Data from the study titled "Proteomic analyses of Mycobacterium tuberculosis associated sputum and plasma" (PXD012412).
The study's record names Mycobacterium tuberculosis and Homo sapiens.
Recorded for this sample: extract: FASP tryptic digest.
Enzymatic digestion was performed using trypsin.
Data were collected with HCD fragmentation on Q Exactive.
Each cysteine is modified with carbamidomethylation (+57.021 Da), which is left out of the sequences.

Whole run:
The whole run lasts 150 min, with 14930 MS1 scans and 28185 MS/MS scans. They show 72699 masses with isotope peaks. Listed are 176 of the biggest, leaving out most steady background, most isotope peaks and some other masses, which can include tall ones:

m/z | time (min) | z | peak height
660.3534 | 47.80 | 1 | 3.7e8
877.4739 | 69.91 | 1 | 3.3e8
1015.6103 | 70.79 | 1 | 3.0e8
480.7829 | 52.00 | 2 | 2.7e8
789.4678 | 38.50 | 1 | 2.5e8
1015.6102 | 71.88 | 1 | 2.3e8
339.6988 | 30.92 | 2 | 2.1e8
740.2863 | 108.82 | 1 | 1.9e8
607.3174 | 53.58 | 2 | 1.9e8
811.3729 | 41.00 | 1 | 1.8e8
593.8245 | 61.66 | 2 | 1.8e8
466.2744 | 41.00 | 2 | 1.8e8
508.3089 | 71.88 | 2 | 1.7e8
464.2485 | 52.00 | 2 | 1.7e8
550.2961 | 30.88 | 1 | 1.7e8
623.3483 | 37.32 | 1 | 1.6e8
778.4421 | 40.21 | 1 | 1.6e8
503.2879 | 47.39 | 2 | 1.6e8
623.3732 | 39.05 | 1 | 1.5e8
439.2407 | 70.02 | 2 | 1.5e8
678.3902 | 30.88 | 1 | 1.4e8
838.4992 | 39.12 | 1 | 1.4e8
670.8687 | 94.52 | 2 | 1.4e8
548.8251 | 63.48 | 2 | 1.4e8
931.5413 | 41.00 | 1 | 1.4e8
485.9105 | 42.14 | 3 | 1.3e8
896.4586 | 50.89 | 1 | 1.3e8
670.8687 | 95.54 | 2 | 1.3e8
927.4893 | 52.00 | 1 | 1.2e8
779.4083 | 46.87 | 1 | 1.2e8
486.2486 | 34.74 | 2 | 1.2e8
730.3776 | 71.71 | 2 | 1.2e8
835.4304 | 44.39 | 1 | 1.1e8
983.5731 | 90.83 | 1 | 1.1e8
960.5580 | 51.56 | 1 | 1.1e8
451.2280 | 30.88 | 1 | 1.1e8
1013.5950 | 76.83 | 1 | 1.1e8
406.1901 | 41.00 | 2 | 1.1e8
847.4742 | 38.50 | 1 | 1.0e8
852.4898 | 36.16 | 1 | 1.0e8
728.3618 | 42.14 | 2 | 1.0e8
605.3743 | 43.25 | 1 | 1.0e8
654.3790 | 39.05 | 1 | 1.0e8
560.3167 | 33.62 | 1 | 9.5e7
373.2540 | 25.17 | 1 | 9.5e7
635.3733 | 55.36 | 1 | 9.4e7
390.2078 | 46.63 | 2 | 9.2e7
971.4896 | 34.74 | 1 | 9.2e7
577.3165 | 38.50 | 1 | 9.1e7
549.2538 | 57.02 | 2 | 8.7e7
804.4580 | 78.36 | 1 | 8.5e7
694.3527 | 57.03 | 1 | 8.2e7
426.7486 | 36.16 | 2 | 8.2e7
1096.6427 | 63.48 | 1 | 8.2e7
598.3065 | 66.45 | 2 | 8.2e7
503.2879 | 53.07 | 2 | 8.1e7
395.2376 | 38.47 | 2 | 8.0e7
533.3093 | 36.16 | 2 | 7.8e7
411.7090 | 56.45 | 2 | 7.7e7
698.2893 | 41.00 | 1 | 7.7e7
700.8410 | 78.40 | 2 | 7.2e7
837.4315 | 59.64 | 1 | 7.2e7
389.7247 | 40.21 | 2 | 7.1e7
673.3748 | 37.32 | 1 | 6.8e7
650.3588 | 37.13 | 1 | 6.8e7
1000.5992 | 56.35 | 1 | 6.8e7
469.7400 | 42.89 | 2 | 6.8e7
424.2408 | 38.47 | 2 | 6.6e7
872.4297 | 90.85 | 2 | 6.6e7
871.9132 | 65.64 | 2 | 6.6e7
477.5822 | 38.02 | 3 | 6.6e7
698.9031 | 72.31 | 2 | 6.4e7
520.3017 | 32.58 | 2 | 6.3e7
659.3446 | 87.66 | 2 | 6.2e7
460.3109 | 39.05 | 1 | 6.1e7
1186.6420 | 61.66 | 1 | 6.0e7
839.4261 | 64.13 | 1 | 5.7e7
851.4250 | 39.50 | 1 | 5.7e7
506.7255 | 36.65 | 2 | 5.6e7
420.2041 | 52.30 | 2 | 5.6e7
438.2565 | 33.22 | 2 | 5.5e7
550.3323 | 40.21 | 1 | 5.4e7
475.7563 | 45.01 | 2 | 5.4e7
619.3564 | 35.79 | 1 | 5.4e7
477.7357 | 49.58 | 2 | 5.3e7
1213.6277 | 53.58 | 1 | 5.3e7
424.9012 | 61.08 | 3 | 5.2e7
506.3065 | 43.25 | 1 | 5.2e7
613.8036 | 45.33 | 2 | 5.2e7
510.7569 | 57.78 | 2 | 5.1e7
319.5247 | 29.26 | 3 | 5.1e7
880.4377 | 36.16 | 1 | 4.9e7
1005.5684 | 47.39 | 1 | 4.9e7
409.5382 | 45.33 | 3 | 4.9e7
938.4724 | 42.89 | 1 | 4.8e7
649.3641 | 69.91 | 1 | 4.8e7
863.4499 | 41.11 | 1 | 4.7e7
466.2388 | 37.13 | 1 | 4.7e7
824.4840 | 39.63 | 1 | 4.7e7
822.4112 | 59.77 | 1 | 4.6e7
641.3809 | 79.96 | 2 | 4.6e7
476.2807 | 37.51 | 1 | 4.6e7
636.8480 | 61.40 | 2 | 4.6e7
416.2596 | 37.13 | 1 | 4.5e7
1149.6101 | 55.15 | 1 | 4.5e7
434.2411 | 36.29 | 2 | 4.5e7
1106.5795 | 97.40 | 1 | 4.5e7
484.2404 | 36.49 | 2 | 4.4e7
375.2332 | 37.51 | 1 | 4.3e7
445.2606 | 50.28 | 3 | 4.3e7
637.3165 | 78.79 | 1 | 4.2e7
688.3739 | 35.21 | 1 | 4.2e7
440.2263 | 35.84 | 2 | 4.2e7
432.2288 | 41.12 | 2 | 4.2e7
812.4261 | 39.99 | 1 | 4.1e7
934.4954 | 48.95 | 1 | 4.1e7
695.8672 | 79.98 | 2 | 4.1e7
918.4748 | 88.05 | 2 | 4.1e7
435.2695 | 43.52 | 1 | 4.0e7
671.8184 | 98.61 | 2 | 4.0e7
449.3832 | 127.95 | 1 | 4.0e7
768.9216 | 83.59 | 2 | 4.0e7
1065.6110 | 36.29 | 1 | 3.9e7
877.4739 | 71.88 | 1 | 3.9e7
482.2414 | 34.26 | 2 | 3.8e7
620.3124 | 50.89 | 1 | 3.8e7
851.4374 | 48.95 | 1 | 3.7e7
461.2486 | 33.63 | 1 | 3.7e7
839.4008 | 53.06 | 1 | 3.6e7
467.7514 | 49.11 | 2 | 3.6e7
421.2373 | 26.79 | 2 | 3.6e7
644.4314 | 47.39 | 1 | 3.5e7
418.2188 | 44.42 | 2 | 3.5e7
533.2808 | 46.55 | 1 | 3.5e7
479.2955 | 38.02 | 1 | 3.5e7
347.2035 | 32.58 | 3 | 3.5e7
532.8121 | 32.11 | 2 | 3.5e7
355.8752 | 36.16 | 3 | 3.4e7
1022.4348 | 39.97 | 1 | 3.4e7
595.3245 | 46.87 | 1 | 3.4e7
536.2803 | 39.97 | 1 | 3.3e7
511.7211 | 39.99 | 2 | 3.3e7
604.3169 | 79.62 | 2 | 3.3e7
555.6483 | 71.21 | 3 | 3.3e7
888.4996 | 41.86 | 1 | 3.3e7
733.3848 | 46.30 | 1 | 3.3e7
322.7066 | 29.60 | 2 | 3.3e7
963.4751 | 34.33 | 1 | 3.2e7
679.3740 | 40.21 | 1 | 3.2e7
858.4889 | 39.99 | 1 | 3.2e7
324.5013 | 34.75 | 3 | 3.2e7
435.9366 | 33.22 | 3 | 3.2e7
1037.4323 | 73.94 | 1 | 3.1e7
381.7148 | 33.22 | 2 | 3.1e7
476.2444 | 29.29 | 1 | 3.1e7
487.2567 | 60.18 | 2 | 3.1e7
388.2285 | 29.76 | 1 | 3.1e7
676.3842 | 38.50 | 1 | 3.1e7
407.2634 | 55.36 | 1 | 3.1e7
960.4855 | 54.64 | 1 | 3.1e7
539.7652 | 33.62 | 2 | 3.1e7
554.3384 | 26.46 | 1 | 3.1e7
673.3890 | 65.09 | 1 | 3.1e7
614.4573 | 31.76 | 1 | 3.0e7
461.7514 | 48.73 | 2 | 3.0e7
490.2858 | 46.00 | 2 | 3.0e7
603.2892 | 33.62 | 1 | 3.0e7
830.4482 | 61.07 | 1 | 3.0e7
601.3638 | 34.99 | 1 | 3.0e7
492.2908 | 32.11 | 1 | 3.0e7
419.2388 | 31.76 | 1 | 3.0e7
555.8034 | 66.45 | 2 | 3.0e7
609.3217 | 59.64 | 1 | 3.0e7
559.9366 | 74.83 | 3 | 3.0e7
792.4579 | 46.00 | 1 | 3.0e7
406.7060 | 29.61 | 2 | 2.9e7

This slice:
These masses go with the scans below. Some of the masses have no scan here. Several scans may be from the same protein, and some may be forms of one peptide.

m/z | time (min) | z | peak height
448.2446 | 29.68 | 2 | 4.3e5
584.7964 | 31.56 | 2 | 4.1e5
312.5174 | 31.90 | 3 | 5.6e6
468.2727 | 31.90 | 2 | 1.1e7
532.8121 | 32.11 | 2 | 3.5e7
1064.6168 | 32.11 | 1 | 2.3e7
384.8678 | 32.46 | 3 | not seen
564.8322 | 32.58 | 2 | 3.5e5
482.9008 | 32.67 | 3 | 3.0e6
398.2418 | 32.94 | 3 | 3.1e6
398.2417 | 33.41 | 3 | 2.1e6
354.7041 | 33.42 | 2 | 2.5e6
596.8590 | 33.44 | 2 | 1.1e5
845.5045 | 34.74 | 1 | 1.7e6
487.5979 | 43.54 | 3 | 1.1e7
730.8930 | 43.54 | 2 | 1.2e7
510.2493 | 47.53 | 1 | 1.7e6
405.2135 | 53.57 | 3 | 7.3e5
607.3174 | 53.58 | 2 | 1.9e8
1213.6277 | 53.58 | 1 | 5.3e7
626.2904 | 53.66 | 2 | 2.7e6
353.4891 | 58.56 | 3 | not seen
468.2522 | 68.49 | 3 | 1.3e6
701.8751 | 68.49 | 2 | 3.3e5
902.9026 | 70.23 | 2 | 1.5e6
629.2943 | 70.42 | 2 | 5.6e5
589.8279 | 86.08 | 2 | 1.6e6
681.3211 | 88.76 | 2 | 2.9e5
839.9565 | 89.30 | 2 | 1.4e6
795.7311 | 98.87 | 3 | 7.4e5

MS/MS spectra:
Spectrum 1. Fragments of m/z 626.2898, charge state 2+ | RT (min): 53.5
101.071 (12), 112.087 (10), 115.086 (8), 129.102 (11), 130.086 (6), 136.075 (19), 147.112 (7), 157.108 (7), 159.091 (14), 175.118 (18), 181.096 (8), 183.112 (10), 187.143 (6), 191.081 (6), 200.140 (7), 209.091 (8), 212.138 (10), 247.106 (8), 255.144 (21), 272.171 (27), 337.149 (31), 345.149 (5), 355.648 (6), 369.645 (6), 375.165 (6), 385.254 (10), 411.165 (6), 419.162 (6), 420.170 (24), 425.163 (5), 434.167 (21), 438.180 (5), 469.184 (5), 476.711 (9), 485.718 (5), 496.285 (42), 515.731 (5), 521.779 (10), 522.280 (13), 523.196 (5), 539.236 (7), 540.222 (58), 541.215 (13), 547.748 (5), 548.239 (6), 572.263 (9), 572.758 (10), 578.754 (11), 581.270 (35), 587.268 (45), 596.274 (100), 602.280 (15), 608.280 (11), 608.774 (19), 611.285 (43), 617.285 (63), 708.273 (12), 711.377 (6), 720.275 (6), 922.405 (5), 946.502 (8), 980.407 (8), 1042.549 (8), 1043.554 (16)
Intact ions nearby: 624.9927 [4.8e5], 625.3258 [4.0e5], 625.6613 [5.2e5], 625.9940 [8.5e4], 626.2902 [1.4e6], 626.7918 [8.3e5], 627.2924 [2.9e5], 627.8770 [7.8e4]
Peak assignments: 617.285 is prec-H2O++, 272.171 is y2, 255.144 is y2-NH3, 175.118 is y1, 159.091 is immonium W, 101.071 is immonium Q, 112.087 is immonium R-NH3, 385.254 is y3, 476.711 is y8++, 980.407 is b8, 157.108 is y1-H2O, 375.165 is y6-H2O++
First choice: WLQGSQELPR, carrying a calcium ion in place of two protons (+37.947 Da) at an undetermined site (very low, 30%); else anything else (medium, 70%)
Source protein: Immunoglobulin alpha-2 heavy chain (P0DOX2) (or a close relative), if the peptide is right

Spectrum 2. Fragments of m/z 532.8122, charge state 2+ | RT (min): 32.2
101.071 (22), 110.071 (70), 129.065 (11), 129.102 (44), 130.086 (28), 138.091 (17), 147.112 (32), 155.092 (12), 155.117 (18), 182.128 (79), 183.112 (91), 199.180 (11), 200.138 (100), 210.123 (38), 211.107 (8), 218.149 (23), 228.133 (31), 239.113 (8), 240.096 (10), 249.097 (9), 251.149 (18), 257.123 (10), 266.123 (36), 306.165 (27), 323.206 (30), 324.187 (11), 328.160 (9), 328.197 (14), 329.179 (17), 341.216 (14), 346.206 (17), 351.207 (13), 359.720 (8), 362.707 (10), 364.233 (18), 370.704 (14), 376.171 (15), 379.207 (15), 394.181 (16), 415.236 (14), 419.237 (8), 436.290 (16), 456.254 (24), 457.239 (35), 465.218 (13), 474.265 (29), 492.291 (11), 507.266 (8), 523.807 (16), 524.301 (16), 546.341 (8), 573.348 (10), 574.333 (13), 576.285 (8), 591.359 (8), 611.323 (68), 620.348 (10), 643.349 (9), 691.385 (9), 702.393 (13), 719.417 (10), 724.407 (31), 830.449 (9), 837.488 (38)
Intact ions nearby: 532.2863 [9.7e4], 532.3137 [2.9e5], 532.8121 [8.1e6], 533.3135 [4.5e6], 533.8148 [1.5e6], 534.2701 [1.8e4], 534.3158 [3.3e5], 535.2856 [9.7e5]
Peak assignments: 200.138 is a2, 110.071 is immonium H, 611.323 is y5, 129.102 is y1-H2O, 210.123 is b2-H2O, 837.488 is y7, 266.123 is internal-HQ, 457.239 is y4-NH3, 147.112 is y1, 228.133 is b2, 724.407 is y6, 323.206 is b3-H2O, 474.265 is y4, 130.086 is y1-NH3, 306.165 is y5++, 456.254 is y4-H2O, 218.149 is y2, 101.071 is a1, 251.149 is internal-LH, 364.233 is internal-LLH, 346.206 is y3, 329.179 is y3-NH3, 523.807 is prec-H2O++, 394.181 is internal-HQQ, 524.301 is prec-NH3++, 436.290 is b4-H2O, 379.207 is internal-LHQ, 415.236 is b7-H2O++, 328.197 is y3-H2O, 341.216 is b3, 702.393 is b6-NH3, 351.207 is b6-H2O++, 465.218 is internal-HQQA, 574.333 is b5-NH3, 492.291 is internal-LLHQ, 324.187 is b3-NH3, 573.348 is b5-H2O, 257.123 is internal-QQ, 719.417 is b6, 362.707 is y6++, 830.449 is b7-NH3, 328.160 is internal-QQA, 507.266 is internal-LHQQ, 591.359 is b5, 211.107 is b2-NH3
First choice: QVLLHQQAK (high, 99%)
Source protein: Lactotransferrin (LTF, P02788)

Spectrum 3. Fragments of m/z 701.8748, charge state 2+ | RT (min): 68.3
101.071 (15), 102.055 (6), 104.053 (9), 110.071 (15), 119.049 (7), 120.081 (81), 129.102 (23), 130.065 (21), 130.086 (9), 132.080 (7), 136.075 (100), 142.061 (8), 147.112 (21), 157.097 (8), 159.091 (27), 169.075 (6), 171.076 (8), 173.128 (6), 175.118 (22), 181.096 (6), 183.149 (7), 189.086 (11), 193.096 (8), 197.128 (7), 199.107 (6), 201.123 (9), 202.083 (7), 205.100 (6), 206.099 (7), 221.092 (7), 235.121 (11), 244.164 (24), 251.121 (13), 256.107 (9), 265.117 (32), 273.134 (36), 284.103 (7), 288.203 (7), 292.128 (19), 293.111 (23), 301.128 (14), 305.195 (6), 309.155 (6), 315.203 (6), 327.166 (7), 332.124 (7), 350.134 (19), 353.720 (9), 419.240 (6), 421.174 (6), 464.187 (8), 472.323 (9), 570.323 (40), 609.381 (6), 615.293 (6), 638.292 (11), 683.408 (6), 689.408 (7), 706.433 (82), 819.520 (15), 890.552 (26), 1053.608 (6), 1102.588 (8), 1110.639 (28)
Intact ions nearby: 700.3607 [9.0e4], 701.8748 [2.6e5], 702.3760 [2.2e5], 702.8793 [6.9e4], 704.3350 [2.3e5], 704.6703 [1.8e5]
Peak assignments: 136.075 is immonium Y, 706.433 is y6, 265.117 is a2, 1110.639 is y10, 890.552 is y8, 293.111 is b2, 175.118 is y1, 350.134 is b3, 292.128 is internal-GYA, 819.520 is y7, 110.071 is immonium H, 353.720 is y6++, 472.323 is y4, 193.096 is internal-GY-CO, 221.092 is internal-GY, 689.408 is y6-NH3, 288.203 is y2, 332.124 is b3-H2O, 102.055 is immonium E, 419.240 is internal-ALPH, 1053.608 is y9, 609.381 is y5
First choice: YEGYALPHAILR (high, 99%)
Source protein: Actin, cytoplasmic 2 (ACTG1, P63261) (or a close relative)

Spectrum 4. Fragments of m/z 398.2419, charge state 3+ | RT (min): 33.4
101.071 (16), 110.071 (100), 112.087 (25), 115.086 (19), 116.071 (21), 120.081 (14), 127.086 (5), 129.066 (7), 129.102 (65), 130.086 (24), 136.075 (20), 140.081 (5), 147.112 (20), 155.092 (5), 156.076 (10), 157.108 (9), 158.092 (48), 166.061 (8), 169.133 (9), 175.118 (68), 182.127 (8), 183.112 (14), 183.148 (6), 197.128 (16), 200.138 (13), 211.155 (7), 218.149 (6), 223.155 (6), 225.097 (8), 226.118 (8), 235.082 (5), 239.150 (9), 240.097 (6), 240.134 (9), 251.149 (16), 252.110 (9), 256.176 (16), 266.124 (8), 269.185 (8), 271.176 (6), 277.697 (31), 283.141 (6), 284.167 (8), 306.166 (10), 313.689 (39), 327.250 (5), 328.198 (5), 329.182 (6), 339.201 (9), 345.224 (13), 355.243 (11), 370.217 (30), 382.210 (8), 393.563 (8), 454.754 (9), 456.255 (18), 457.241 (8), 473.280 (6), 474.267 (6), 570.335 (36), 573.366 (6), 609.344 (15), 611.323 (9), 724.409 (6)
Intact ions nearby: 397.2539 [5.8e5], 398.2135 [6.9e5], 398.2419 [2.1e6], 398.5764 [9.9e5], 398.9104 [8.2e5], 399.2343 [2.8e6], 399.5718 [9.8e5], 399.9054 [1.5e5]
Against scan 2, the neutral mass is about 128.09 Da heavier. Recurring here: that scan's y1, y2, y4, y5, y5++ and y6.
Peak assignments: 110.071 is immonium H, 129.102 is y1-H2O, 130.086 is y1-NH3, 147.112 is y1, 456.255 is y4-H2O, 101.071 is immonium Q, 120.081 is b2-H2O++, 200.138 is y2-H2O, 306.166 is y5++, 339.201 is b3-NH3, 611.323 is y5, 240.134 is b2-NH3, 239.150 is b2-H2O, 457.241 is y4-NH3, 329.182 is y3-NH3, 218.149 is y2, 474.267 is y4, 724.409 is y6, 328.198 is y3-H2O
First choice: KQVLLHQQAK (high, 99%)
Source protein: Lactotransferrin (LTF, P02788)

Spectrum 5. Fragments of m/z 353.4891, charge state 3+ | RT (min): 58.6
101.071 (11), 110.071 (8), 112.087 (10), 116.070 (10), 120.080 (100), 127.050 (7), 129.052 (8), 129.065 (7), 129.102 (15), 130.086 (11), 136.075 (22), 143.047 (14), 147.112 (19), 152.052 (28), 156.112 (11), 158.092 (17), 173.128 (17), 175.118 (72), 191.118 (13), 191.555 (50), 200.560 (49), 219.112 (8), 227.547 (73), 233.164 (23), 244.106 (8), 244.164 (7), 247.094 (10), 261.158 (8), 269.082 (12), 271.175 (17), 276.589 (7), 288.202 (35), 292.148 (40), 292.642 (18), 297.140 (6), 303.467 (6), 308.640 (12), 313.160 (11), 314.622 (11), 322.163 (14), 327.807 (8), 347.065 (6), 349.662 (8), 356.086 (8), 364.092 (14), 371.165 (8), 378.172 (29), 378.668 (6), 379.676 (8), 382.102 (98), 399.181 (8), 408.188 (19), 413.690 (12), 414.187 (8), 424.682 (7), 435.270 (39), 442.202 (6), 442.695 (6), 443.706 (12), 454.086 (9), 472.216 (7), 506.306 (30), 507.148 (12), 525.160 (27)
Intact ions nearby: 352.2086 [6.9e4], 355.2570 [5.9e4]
Peak assignments: 120.080 is immonium F, 175.118 is y1, 435.270 is y3, 288.202 is y2, 506.306 is y4, 408.188 is y7++, 271.175 is y2-NH3, 158.092 is y1-NH3, 443.706 is y8++, 112.087 is immonium R-NH3, 454.086 is b5, 399.181 is y7-H2O++, 371.165 is y6-NH3++, 379.676 is y6++, 472.216 is y9++
First choice: DGAGDVAFIR with a calcium ion in place of two protons (+37.947 Da) (unlocalised) (fairly high, 90%)
Source protein: Lactotransferrin (LTF, P02788)

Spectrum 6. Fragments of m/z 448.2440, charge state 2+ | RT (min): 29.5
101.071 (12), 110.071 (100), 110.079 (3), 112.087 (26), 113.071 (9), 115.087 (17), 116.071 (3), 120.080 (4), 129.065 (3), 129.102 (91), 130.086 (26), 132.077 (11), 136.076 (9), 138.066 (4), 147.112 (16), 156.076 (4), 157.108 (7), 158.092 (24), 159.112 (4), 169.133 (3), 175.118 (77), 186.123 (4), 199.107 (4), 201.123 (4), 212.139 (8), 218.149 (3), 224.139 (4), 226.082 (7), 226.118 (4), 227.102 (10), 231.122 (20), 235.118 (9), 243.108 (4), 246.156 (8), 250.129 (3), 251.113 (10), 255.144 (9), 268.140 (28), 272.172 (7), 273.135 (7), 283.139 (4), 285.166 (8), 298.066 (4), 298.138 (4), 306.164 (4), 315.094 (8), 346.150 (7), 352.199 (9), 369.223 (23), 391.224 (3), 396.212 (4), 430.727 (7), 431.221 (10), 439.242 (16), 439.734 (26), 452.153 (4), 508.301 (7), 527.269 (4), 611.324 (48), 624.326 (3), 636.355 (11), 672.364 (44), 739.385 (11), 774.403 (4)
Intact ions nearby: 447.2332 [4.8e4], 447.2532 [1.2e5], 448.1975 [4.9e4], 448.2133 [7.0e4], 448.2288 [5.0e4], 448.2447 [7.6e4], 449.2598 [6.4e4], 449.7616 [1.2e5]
Peak assignments: 175.118 is y1, 112.087 is immonium R-NH3, 439.734 is prec-NH3++, 158.092 is y1-NH3, 369.223 is y3, 439.242 is prec-H2O++, 101.071 is immonium Q, 636.355 is y5-NH3, 352.199 is y3-NH3, 255.144 is y2-NH3, 508.301 is y4-NH3, 272.172 is y2, 157.108 is y1-H2O, 226.082 is b2-NH3, 527.269 is b4, 243.108 is b2, 391.224 is y6++, 624.326 is b5
First choice: NQQRPPR (high, 98%)
Source protein: Proline-rich protein 4 (PRR4, Q16378)

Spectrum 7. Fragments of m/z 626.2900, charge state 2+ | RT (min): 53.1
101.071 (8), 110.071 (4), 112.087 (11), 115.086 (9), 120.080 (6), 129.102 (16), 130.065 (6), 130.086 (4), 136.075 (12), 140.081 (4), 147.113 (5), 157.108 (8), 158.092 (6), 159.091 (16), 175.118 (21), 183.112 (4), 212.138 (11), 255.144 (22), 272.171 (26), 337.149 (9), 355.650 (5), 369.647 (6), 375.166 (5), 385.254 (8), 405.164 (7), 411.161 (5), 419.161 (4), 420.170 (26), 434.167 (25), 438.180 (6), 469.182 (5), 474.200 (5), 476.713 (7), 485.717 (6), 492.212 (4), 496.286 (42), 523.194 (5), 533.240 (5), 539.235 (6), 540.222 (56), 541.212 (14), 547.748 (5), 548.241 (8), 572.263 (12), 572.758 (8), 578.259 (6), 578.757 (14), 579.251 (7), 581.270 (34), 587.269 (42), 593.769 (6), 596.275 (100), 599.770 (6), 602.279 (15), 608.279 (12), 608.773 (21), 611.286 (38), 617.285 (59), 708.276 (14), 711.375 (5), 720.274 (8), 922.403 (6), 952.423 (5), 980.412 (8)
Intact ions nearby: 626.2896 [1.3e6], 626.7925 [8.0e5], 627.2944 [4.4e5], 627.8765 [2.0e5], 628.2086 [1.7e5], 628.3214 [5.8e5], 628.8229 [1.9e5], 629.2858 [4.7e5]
Peak assignments: 617.285 is prec-H2O++, 272.171 is y2, 255.144 is y2-NH3, 175.118 is y1, 159.091 is immonium W, 112.087 is immonium R-NH3, 385.254 is y3, 157.108 is y1-H2O, 980.412 is b8, 101.071 is immonium Q, 476.713 is y8++, 158.092 is y1-NH3, 375.166 is y6-H2O++, 952.423 is y8
First choice: WLQGSQELPR with a calcium ion in place of two protons (+37.947 Da) (unlocalised) (very low, 35%); else anything else (medium, 65%)
Source protein: Immunoglobulin alpha-2 heavy chain (P0DOX2) (or a close relative), if the peptide is right

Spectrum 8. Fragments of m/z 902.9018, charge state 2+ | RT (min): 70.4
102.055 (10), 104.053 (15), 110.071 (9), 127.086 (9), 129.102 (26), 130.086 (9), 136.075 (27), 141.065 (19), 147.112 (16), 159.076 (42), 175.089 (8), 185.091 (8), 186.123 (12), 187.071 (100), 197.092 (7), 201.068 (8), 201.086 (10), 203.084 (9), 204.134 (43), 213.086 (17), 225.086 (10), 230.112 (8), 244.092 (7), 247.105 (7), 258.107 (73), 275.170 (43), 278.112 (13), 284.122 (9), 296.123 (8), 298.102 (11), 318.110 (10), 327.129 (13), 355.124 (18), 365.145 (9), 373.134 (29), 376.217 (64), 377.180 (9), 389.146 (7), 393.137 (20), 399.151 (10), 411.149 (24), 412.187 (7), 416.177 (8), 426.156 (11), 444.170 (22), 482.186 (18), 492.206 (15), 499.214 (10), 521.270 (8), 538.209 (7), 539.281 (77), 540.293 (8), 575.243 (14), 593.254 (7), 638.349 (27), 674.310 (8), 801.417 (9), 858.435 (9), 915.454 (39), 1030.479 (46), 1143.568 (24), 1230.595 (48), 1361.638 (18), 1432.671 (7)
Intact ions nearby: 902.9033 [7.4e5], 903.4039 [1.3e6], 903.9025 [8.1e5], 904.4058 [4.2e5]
Peak assignments: 187.071 is b2, 539.281 is y5, 258.107 is b3, 376.217 is y4, 1230.595 is y12, 1030.479 is y10, 275.170 is y3, 204.134 is y2, 159.076 is a2, 915.454 is y9, 373.134 is b4, 638.349 is y6, 136.075 is immonium Y, 129.102 is y1-H2O, 1143.568 is y11, 444.170 is b5, 393.137 is internal-DGGY, 1361.638 is y13, 355.124 is b4-H2O, 147.112 is y1, 104.053 is immonium M, 278.112 is internal-GGY, 186.123 is y2-H2O, 426.156 is b5-H2O, 201.086 is internal-EA, 102.055 is immonium E, 318.110 is internal-DAM, 377.180 is internal-GGYV, 801.417 is y7, 203.084 is internal-AM, 858.435 is y8, 130.086 is y1-NH3, 521.270 is y5-H2O, 416.177 is a5, 230.112 is a3, 175.089 is internal-AM-CO, 389.146 is internal-ADAM, 1432.671 is y14
First choice: GEADAMSLDGGYVYTAGK (high, 99%)
Source protein: Lactotransferrin (LTF, P02788)

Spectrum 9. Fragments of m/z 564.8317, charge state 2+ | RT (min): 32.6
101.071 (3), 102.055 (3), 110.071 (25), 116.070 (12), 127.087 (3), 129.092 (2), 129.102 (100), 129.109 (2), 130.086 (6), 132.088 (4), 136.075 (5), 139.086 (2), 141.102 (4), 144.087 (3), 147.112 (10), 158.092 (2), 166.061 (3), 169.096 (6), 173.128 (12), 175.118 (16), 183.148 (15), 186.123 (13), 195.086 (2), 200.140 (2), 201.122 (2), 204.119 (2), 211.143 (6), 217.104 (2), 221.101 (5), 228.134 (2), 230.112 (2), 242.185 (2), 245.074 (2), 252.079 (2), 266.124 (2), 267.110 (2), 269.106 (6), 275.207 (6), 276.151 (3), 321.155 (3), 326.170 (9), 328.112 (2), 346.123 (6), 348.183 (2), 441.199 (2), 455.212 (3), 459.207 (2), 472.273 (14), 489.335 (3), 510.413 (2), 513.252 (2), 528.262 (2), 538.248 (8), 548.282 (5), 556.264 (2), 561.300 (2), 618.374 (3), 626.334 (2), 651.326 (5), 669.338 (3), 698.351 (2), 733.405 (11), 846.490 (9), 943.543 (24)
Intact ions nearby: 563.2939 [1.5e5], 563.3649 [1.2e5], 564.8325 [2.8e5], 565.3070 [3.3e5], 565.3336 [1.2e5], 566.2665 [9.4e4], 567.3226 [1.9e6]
Peak assignments: 129.102 is y1-H2O, 943.543 is y8, 472.273 is y8++, 186.123 is b2, 733.405 is y6, 147.112 is y1, 326.170 is internal-PLD, 846.490 is y7, 346.123 is internal-DET, 130.086 is y1-NH3, 275.207 is y2, 169.096 is b2-NH3, 455.212 is internal-PLDE, 102.055 is immonium E, 669.338 is internal-PLDETL, 618.374 is y5, 489.335 is y4, 328.112 is internal-DET-H2O, 459.207 is internal-LDET
First choice: GKPLDETLKK (high, 99%)
Source protein: Annexin A1 (ANXA1, P04083)

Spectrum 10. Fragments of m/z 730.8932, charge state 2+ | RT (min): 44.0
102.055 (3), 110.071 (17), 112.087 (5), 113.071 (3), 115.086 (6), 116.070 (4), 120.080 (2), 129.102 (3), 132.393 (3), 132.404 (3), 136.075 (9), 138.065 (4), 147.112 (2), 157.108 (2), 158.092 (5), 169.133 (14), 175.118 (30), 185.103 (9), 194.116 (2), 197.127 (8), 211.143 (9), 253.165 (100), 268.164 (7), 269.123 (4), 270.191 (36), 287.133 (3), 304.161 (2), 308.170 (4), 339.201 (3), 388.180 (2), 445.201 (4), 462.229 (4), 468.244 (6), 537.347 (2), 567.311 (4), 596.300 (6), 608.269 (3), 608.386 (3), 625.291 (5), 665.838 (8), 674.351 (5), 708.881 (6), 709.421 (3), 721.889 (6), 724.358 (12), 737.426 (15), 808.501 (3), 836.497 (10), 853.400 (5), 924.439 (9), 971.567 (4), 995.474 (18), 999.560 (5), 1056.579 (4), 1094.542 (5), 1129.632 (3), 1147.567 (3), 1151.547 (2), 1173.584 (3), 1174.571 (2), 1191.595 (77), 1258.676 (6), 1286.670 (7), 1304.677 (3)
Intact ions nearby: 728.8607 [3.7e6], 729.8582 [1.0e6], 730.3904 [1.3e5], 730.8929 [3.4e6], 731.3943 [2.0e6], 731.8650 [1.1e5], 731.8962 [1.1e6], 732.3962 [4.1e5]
Peak assignments: 253.165 is b2-NH3, 1191.595 is y11, 270.191 is b2, 175.118 is y1, 995.474 is y9, 737.426 is b7, 169.133 is internal-PV-CO, 724.358 is y6, 836.497 is b8, 924.439 is y8, 136.075 is immonium Y, 665.838 is y12-NH3++, 197.127 is internal-PV, 268.164 is internal-PVA, 1286.670 is b12, 468.244 is internal-PVAAE, 596.300 is y11++, 721.889 is prec-H2O++, 1258.676 is a12, 999.560 is b9, 625.291 is y5, 112.087 is immonium R-NH3, 853.400 is y7, 158.092 is y1-NH3, 1094.542 is y10, 674.351 is y12++, 1056.579 is b10, 971.567 is a9, 462.229 is y4, 445.201 is y4-NH3, 567.311 is internal-PVAAEV, 287.133 is y2-NH3, 608.269 is y5-NH3, 808.501 is a8, 339.201 is internal-PVAA, 102.055 is immonium E, 608.386 is b6, 1173.584 is y11-H2O, 1174.571 is y11-NH3, 388.180 is y3-NH3, 157.108 is y1-H2O, 304.161 is y2, 537.347 is b5
First choice: LRPVAAEVYGTER (high, 99%)
Source protein: Lactotransferrin (LTF, P02788)

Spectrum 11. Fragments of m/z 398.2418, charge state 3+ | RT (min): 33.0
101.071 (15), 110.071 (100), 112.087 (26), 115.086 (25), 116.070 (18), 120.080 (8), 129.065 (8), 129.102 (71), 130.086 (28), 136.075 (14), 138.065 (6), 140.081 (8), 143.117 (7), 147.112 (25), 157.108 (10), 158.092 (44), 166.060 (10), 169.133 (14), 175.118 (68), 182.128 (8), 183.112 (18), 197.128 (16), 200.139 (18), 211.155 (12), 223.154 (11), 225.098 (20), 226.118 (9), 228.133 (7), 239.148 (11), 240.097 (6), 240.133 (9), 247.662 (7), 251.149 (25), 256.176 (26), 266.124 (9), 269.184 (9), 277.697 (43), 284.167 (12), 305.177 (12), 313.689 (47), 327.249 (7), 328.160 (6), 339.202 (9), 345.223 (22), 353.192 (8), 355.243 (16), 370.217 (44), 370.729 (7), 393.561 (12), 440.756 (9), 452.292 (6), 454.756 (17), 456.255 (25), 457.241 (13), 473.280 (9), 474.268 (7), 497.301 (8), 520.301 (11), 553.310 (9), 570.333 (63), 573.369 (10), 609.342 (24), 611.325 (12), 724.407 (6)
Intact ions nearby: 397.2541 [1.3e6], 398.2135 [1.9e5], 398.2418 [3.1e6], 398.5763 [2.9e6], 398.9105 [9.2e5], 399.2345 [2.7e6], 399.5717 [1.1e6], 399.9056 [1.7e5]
Peak assignments: -
First choice: unidentified

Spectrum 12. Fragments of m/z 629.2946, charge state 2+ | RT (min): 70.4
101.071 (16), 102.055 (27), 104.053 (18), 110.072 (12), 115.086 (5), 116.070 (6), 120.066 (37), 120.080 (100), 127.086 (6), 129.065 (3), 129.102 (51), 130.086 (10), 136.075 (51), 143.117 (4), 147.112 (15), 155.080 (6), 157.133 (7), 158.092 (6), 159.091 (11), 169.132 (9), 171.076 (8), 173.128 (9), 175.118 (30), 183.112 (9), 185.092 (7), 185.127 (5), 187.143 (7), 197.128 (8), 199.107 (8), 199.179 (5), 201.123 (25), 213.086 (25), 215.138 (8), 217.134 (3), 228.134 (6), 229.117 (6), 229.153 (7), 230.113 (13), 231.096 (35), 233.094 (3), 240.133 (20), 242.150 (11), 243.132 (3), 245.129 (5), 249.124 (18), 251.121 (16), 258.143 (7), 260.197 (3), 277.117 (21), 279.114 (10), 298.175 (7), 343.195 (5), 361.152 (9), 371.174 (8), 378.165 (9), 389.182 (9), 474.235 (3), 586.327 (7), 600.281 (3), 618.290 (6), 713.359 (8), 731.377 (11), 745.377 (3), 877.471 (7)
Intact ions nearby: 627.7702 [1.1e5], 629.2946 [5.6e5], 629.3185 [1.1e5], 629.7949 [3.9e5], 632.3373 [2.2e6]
Peak assignments: 120.080 is immonium F, 120.066 is y1, 231.096 is y2-H2O, 102.055 is a1, 240.133 is b2-H2O, 104.053 is immonium M, 101.071 is immonium Q, 731.377 is b6, 378.165 is y3-H2O, 361.152 is internal-MTQ, 389.182 is b3, 713.359 is b6-H2O, 371.174 is b3-H2O, 258.143 is b2, 618.290 is b5, 343.195 is internal-TQI, 474.235 is internal-MTQI, 600.281 is b5-H2O
First choice: EKMTQIMFET (high, 99%)
Source protein: Actin, cytoplasmic 2 (ACTG1, P63261) (or a close relative)

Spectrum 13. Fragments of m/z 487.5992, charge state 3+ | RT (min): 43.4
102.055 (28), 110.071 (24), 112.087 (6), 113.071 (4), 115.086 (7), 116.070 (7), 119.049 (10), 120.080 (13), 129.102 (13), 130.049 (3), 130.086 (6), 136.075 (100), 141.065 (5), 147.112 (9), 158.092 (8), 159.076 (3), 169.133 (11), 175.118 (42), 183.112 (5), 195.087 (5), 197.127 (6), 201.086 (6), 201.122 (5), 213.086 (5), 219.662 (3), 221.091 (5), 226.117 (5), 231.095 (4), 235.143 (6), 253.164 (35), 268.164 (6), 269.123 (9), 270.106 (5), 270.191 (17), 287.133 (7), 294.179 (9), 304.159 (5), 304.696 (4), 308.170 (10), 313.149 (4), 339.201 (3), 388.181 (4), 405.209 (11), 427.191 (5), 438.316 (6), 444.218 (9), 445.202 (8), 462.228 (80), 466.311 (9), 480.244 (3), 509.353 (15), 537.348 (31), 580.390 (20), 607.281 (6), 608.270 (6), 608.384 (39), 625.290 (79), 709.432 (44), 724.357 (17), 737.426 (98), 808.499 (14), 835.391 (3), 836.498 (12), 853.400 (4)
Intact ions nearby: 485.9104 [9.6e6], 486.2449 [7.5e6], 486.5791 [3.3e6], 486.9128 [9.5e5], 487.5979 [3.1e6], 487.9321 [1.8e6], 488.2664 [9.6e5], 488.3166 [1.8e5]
The same neutral mass as scan 10, at another charge. Recurring here: scan 10's b7, b8, y1, y2, y4, y5, y6 and y7.
Peak assignments: 136.075 is immonium Y, 737.426 is b7, 462.228 is y4, 625.290 is y5, 709.432 is a7, 175.118 is y1, 608.384 is b6, 253.164 is b2-NH3, 537.348 is b5, 102.055 is immonium E, 580.390 is a6, 724.357 is y6, 270.191 is b2, 509.353 is a5, 808.499 is a8, 836.498 is b8, 169.133 is internal-PV-CO, 405.209 is y3, 444.218 is y4-H2O, 466.311 is b4, 445.202 is y4-NH3, 158.092 is y1-NH3, 287.133 is y2-NH3, 197.127 is internal-PV, 608.270 is y5-NH3, 438.316 is a4, 268.164 is internal-PVA, 112.087 is immonium R-NH3, 201.086 is internal-AE, 607.281 is y5-H2O, 221.091 is internal-YG, 141.065 is internal-GT-H2O, 213.086 is internal-TE-H2O, 304.159 is y2, 304.696 is b6++, 231.095 is internal-TE, 388.181 is y3-NH3, 313.149 is y5++, 853.400 is y7, 339.201 is internal-PVAA, 159.076 is internal-GT, 835.391 is y7-H2O
First choice: LRPVAAEVYGTER (high, 99%)
Source protein: Lactotransferrin (LTF, P02788)

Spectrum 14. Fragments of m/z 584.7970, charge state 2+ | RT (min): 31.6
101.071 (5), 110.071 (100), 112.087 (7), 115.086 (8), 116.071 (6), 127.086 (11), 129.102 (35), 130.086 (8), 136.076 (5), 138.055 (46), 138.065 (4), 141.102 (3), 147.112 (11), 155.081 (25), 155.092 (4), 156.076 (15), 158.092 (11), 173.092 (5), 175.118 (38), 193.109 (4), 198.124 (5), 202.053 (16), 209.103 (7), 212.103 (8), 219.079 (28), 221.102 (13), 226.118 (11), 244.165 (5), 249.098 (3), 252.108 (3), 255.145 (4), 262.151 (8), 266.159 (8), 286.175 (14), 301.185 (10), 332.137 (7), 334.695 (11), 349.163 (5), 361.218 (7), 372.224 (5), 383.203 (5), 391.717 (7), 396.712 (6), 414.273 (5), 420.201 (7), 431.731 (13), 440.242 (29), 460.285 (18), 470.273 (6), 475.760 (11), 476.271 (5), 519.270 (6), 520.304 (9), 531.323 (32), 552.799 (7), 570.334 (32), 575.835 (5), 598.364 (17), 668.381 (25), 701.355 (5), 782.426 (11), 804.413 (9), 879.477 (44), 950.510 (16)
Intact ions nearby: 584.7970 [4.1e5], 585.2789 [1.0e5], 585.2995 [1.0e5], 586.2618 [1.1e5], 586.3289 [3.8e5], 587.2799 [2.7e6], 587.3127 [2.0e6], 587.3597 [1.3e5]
Peak assignments: 110.071 is immonium H, 879.477 is y8, 175.118 is y1, 531.323 is y5, 440.242 is y8++, 219.079 is b2, 155.081 is b2-CH4SO, 668.381 is y6, 460.285 is y4, 950.510 is y9, 286.175 is internal-VVS, 431.731 is y8-NH3++, 158.092 is y1-NH3, 475.760 is y9++, 226.118 is b3-CH4SO, 334.695 is y6++, 782.426 is y7, 262.151 is y2, 212.103 is internal-PN, 361.218 is y3, 420.201 is internal-APNH, 552.799 is prec-CH4SO++, 391.717 is y7++, 112.087 is immonium R-NH3, 209.103 is internal-HA, 349.163 is internal-PNH, 383.203 is y7-NH3++, 252.108 is internal-NH
First choice: AM[+15.9949]APNHAVVSR (high, 99%)
Source protein: Lactotransferrin (LTF, P02788)

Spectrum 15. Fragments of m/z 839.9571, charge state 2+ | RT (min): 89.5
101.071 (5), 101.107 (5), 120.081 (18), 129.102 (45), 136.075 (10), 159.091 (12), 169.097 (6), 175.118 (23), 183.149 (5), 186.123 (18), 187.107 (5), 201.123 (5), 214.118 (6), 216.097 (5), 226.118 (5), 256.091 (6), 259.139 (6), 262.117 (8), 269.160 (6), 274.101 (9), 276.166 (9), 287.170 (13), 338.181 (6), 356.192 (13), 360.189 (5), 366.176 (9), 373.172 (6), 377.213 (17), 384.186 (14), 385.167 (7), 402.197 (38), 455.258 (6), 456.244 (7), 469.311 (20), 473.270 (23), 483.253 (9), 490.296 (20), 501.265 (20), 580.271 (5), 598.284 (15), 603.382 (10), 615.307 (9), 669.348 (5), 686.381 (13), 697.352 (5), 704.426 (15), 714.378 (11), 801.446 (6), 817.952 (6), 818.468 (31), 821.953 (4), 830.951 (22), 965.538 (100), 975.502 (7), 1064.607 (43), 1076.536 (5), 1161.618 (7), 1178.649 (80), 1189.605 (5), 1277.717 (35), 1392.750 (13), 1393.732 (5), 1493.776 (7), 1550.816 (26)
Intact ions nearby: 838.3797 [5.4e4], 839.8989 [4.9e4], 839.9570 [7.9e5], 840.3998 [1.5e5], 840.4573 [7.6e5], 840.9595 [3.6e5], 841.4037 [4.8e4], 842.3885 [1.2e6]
Peak assignments: 965.538 is y8, 1178.649 is y10, 1064.607 is y9, 402.197 is b4, 1277.717 is y11, 818.468 is y7, 1550.816 is y14, 175.118 is y1, 473.270 is y4-NH3, 830.951 is prec-H2O++, 490.296 is y4, 501.265 is b5, 186.123 is b2, 120.081 is immonium F, 377.213 is y3, 704.426 is y6, 598.284 is b6-NH3, 384.186 is b4-H2O, 686.381 is a7, 1392.750 is y12, 287.170 is b3, 714.378 is b7, 603.382 is y5, 483.253 is b5-H2O, 615.307 is b6, 276.166 is y2, 274.101 is internal-GTD, 262.117 is internal-FN, 1493.776 is y13, 385.167 is b4-NH3, 1161.618 is y10-NH3, 269.160 is b3-H2O, 259.139 is y2-NH3, 373.172 is internal-GTDV, 214.118 is internal-VN, 801.446 is y7-NH3, 256.091 is internal-GTD-H2O, 169.097 is b2-NH3, 697.352 is b7-NH3, 1076.536 is b10, 216.097 is internal-NT, 1189.605 is b11, 360.189 is y3-NH3, 101.107 is a1
First choice: KGTDVNVFNTILTTR (high, 99%)
Source protein: Annexin A1 (ANXA1, P04083)

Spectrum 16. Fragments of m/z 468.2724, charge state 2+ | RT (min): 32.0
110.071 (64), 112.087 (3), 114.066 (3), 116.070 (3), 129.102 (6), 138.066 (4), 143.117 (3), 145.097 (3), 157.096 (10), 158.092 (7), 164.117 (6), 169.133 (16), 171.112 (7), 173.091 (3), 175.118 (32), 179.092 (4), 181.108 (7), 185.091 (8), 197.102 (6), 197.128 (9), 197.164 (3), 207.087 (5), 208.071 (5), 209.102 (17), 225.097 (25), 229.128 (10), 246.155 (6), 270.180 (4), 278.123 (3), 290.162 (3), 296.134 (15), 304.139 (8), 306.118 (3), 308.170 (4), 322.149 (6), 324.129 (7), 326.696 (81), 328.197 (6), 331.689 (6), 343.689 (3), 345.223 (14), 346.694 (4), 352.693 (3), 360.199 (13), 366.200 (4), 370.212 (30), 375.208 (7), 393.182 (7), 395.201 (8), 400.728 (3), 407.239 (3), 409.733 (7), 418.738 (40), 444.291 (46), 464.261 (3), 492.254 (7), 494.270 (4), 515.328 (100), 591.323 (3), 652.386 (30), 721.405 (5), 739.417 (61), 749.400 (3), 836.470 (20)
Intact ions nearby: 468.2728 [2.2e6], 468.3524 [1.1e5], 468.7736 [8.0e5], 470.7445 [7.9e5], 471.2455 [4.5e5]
Peak assignments: 515.328 is y5, 326.696 is y6++, 110.071 is immonium H, 739.417 is y7, 444.291 is y4, 418.738 is y8++, 175.118 is y1, 652.386 is y6, 370.212 is y7++, 225.097 is internal-SH, 836.470 is y8, 209.102 is internal-HA, 169.133 is a2, 296.134 is internal-SHA, 345.223 is y3, 229.128 is y2-NH3, 157.096 is internal-PS-CO, 197.128 is b2, 395.201 is internal-SHAV, 304.139 is internal-PSH-H2O, 185.091 is internal-PS, 158.092 is y1-NH3, 171.112 is internal-AV, 409.733 is y8-H2O++, 492.254 is b5, 181.108 is internal-HA-CO, 246.155 is y2, 322.149 is internal-PSH, 197.102 is internal-SH-CO, 328.197 is y3-NH3, 207.087 is internal-SH-H2O, 721.405 is y7-H2O, 270.180 is internal-AVV, 308.170 is internal-HAV, 591.323 is b6, 112.087 is immonium R-NH3, 278.123 is internal-SHA-H2O, 407.239 is internal-HAVV, 143.117 is internal-AV-CO, 464.261 is a5
First choice: VPSHAVVAR (high, 99%)
Source protein: Lactotransferrin (LTF, P02788)

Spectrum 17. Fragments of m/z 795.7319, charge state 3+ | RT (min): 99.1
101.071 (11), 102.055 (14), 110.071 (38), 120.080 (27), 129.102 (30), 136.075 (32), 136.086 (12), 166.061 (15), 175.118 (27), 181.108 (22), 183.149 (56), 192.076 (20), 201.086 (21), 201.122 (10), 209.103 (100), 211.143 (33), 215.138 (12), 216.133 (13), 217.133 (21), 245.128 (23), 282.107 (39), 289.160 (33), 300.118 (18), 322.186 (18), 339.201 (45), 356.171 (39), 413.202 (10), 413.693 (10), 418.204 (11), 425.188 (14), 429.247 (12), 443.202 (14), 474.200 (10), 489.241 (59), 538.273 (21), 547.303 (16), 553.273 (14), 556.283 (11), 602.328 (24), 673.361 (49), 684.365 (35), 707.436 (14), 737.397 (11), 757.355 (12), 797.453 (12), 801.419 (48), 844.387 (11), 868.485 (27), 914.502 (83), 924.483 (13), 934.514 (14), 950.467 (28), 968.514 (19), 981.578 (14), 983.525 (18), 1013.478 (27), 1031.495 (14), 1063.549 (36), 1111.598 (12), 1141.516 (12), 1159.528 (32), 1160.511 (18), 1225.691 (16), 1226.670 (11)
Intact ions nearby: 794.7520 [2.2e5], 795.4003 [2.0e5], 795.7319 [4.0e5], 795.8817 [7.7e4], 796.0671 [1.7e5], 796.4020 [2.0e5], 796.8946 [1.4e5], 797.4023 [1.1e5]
Peak assignments: -
First choice: unknown

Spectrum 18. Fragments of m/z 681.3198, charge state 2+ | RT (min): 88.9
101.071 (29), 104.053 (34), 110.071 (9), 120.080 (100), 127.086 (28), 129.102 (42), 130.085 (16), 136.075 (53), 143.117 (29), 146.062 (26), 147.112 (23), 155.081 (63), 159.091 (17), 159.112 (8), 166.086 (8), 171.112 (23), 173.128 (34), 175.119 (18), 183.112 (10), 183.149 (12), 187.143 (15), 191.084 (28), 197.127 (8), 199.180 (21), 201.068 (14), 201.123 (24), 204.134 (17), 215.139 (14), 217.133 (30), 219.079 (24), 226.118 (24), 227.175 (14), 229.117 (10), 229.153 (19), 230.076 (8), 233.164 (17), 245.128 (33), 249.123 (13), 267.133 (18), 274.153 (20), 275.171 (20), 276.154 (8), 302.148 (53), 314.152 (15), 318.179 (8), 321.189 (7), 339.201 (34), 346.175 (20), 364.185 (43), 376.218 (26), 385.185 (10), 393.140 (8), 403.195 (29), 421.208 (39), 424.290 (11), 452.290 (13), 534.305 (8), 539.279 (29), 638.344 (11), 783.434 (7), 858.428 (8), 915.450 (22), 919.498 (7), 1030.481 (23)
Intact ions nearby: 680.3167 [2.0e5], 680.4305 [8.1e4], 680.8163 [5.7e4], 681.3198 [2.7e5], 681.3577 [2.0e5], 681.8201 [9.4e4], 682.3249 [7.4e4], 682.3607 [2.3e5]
Relative to scan 8, the neutral mass is about 443.16 Da lighter. The peaks in common include that scan's y2, y3, y4, y5, y6, y8, y9 and y10.
Peak assignments: 136.075 is immonium Y, 364.185 is internal-VYT, 129.102 is y1-H2O, 421.208 is y8-NH3++, 104.053 is immonium M, 539.279 is y5, 191.084 is a2, 376.218 is y4, 219.079 is b2, 1030.481 is y10, 147.112 is y1, 915.450 is y9, 275.171 is y3, 346.175 is internal-VYT-H2O, 204.134 is y2, 130.085 is y1-NH3, 314.152 is b3-H2O, 201.068 is b2-H2O, 638.344 is y6, 858.428 is y8, 230.076 is internal-DGG, 393.140 is internal-DGGY
First choice: MSLDGGYVYTAGK (high, 99%)
Source protein: Lactotransferrin (LTF, P02788)

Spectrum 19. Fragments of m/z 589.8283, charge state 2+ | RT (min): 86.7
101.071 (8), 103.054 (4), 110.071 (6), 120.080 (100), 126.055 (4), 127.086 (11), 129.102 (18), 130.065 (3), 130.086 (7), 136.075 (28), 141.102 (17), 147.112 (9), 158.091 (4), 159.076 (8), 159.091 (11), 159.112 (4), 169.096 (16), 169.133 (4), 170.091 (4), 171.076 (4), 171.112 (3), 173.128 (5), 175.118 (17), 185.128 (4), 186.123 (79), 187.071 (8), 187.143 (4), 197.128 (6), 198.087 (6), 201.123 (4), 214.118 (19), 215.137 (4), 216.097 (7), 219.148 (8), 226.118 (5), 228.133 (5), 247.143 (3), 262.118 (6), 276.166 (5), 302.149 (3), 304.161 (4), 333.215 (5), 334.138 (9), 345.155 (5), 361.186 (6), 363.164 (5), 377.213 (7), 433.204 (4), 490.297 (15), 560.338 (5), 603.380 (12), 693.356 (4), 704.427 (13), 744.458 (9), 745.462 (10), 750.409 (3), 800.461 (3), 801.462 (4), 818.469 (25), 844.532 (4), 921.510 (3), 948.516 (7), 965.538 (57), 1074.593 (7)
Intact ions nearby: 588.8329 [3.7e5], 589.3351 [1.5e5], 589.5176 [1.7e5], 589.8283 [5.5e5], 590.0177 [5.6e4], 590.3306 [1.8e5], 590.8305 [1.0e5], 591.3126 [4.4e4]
Compared with scan 15, the neutral mass is about 500.26 Da lighter. The peaks in common include that scan's y1, y2, y3, y4, y5, y6, y7 and y8. Shifted by that mass: that scan's b7 to 214.118 (b2 here).
Peak assignments: 120.080 is immonium F, 186.123 is a2, 965.538 is y8, 818.469 is y7, 214.118 is b2, 175.118 is y1, 490.297 is y4, 704.427 is y6, 603.380 is y5, 219.148 is internal-VF-CO, 948.516 is y8-NH3, 216.097 is internal-NT, 377.213 is y3, 197.128 is internal-TI-H2O, 262.118 is internal-FN, 198.087 is internal-NT-H2O, 361.186 is b3, 363.164 is internal-FNT, 276.166 is y2, 345.155 is internal-FNT-H2O, 215.137 is internal-TI, 158.091 is y1-NH3, 187.143 is internal-TI-CO, 800.461 is y7-H2O, 247.143 is internal-VF
First choice: NVFNTILTTR (high, 99%)
Source protein: Annexin A1 (ANXA1, P04083)

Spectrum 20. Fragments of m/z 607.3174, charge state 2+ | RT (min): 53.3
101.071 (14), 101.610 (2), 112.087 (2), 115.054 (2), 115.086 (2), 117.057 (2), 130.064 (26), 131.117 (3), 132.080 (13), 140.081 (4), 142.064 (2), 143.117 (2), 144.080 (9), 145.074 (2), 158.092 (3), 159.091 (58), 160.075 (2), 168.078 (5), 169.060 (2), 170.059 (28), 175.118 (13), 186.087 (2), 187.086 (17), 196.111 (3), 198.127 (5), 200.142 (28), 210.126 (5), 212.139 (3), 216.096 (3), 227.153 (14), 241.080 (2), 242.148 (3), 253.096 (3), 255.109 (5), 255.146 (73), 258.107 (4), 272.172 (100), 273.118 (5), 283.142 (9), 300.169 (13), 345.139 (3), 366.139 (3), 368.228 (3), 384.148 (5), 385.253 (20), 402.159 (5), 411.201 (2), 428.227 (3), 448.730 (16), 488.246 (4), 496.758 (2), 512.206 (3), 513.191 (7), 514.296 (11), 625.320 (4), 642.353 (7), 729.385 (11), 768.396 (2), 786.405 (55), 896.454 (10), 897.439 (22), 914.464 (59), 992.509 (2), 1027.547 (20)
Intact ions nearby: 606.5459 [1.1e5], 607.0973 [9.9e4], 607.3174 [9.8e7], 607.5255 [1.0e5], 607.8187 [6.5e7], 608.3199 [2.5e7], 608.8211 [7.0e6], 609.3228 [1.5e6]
Peak assignments: 272.172 is y2, 255.146 is y2-NH3, 914.464 is y8, 159.091 is immonium W, 786.405 is y7, 897.439 is y8-NH3, 1027.547 is y9, 385.253 is y3, 448.730 is y8-H2O++, 101.071 is immonium Q, 175.118 is y1, 300.169 is b2, 729.385 is y6, 514.296 is y4, 896.454 is y8-H2O, 642.353 is y5, 255.109 is internal-QGS-H2O, 402.159 is internal-GSQE, 273.118 is internal-QGS, 625.320 is y5-NH3, 258.107 is internal-QE, 216.096 is internal-SQ, 242.148 is internal-LQ, 368.228 is y3-NH3, 158.092 is y1-NH3, 345.139 is internal-SQE, 428.227 is b3, 112.087 is immonium R-NH3, 186.087 is internal-QG, 768.396 is y7-H2O, 411.201 is b3-NH3
First choice: WLQGSQELPR (high, 99%)
Source protein: Immunoglobulin alpha-2 heavy chain (P0DOX2) (or a close relative)

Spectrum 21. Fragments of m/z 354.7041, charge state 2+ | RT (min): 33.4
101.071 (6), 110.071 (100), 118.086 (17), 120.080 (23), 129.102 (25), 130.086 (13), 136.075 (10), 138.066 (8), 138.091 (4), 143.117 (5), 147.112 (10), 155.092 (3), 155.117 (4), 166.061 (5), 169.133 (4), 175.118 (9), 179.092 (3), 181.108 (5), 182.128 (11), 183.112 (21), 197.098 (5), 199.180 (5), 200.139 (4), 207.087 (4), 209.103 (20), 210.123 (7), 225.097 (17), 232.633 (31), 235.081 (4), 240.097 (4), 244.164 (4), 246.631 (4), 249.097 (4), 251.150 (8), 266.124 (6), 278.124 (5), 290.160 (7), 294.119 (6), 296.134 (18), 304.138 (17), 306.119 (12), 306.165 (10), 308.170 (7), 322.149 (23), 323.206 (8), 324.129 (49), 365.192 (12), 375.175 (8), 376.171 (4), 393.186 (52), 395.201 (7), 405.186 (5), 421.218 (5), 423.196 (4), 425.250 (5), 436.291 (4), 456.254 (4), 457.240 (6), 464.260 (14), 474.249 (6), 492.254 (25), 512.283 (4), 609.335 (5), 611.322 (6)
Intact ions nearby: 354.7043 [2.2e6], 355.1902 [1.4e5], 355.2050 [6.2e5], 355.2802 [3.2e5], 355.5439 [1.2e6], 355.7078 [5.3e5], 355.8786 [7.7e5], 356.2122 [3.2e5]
Relative to scan 16, the neutral mass is about 227.14 Da lighter. Shared peaks include scan 16's b5. Moved by the same mass: scan 16's y3 to 118.086 (y1 here), y6 to 425.250 (y4 here), y7 to 512.283 (y5 here), y8 to 609.335 (y6 here).
Peak assignments: 110.071 is immonium H, 393.186 is internal-PSHA, 492.254 is b5, 322.149 is internal-PSH, 296.134 is internal-SHA, 118.086 is y1, 304.138 is internal-PSH-H2O, 464.260 is a5, 395.201 is internal-SHAV, 308.170 is internal-HAV, 474.249 is b5-H2O, 421.218 is b4, 609.335 is y6, 425.250 is y4, 278.124 is internal-SHA-H2O, 246.631 is b5++, 512.283 is y5, 169.133 is a2
First choice: VPSHAVV (fairly high, 85%); else anything else (very low, 15%)
Source protein: Lactotransferrin (LTF, P02788)

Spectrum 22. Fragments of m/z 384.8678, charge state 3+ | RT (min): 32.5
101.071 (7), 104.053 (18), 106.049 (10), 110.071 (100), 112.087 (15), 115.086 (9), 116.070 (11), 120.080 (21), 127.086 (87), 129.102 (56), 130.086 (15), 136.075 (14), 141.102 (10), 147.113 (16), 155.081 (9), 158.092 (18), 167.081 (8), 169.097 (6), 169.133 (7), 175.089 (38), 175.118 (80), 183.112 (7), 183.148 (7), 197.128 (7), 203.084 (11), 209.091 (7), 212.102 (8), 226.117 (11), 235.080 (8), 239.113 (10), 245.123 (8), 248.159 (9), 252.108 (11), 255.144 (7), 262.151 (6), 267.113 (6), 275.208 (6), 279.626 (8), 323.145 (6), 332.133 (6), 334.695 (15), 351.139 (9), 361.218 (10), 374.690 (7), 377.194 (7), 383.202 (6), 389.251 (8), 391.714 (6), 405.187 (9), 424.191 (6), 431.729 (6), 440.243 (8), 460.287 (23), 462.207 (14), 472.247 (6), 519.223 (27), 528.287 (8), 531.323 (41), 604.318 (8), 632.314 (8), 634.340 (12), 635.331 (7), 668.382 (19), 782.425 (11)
Against scan 14, this peptide measures about 16.00 Da lighter. Shared peaks include that scan's y3, y4, y5, y6, y6++, y7, y7++ and y8++. Moved by the same mass: that scan's b2 to 203.084.
Peak assignments: 110.071 is immonium H, 175.118 is y1, 531.323 is y5, 175.089 is a2, 460.287 is y4, 668.382 is y6, 104.053 is immonium M, 158.092 is y1-NH3, 112.087 is immonium R-NH3, 334.695 is y6++, 252.108 is internal-NH, 203.084 is b2, 782.425 is y7, 141.102 is internal-AP-CO, 361.218 is y3, 212.102 is internal-PN, 245.123 is y2-NH3, 440.243 is y8++, 262.151 is y2, 431.729 is y8-NH3++, 323.145 is internal-NHA, 169.097 is internal-AP, 391.714 is y7++, 383.202 is y7-NH3++
First choice: AMAPNHAVVSR (high, 99%)
Source protein: Lactotransferrin (LTF, P02788)

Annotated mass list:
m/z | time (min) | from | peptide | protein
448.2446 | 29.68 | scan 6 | NQQRPPR | PRR4
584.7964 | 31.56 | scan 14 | AM[+15.9949]APNHAVVSR | LTF
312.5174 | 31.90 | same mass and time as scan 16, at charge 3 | VPSHAVVAR | LTF
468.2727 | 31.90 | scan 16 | VPSHAVVAR | LTF
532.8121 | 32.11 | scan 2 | QVLLHQQAK | LTF
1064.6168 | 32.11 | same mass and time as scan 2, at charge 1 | QVLLHQQAK | LTF
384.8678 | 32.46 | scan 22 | AMAPNHAVVSR | LTF
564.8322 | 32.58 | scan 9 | GKPLDETLKK | ANXA1
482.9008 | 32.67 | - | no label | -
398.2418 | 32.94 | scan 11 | no label | -
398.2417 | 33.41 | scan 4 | KQVLLHQQAK | LTF
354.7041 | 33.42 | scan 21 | VPSHAVV | LTF
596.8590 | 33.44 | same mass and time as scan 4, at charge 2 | KQVLLHQQAK | LTF
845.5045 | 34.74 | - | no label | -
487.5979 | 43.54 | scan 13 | LRPVAAEVYGTER | LTF
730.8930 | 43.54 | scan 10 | LRPVAAEVYGTER | LTF
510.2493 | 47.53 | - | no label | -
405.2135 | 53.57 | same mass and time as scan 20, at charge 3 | WLQGSQELPR | Immunoglobulin alpha-2 heavy chain (P0DOX2) (or a close relative)
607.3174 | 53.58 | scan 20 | WLQGSQELPR | Immunoglobulin alpha-2 heavy chain (P0DOX2) (or a close relative)
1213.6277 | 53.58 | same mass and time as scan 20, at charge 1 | WLQGSQELPR | Immunoglobulin alpha-2 heavy chain (P0DOX2) (or a close relative)
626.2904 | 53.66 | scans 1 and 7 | WLQGSQELPR with a calcium ion in place of two protons (+37.947 Da) (unlocalised) (only a guess) | Immunoglobulin alpha-2 heavy chain (P0DOX2) (or a close relative), if the peptide is right
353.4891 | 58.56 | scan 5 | DGAGDVAFIR plus a calcium ion in place of two protons (+37.947 Da), site not determined | LTF
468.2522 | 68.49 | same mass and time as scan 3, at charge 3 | YEGYALPHAILR | ACTG1 (or a close relative)
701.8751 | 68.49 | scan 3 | YEGYALPHAILR | ACTG1 (or a close relative)
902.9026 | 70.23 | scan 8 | GEADAMSLDGGYVYTAGK | LTF
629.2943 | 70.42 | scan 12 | EKMTQIMFET | ACTG1 (or a close relative)
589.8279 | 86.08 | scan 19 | NVFNTILTTR | ANXA1
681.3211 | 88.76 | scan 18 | MSLDGGYVYTAGK | LTF
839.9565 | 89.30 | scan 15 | KGTDVNVFNTILTTR | ANXA1
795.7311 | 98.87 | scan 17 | no label | -

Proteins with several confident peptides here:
- Scans 2, 4, 5, 8, 10, 13, 14, 16, 18, 21 and 22: 9 peptides of Lactotransferrin (LTF, P02788). These scans cover residues 93-105, 220-229, 269-277, 406-423, 611-621 and 629-638 of its 710 residues.
- Scans 3 and 12: 2 peptides of Actin, cytoplasmic 2 (ACTG1, P63261). These scans cover residues 117-126 and 166-177 of its 375 residues. Each could also come from a close relative.
- Scans 9, 15 and 19: 3 peptides of Annexin A1 (ANXA1, P04083). These scans cover residues 89-98 and 214-228 of its 346 residues.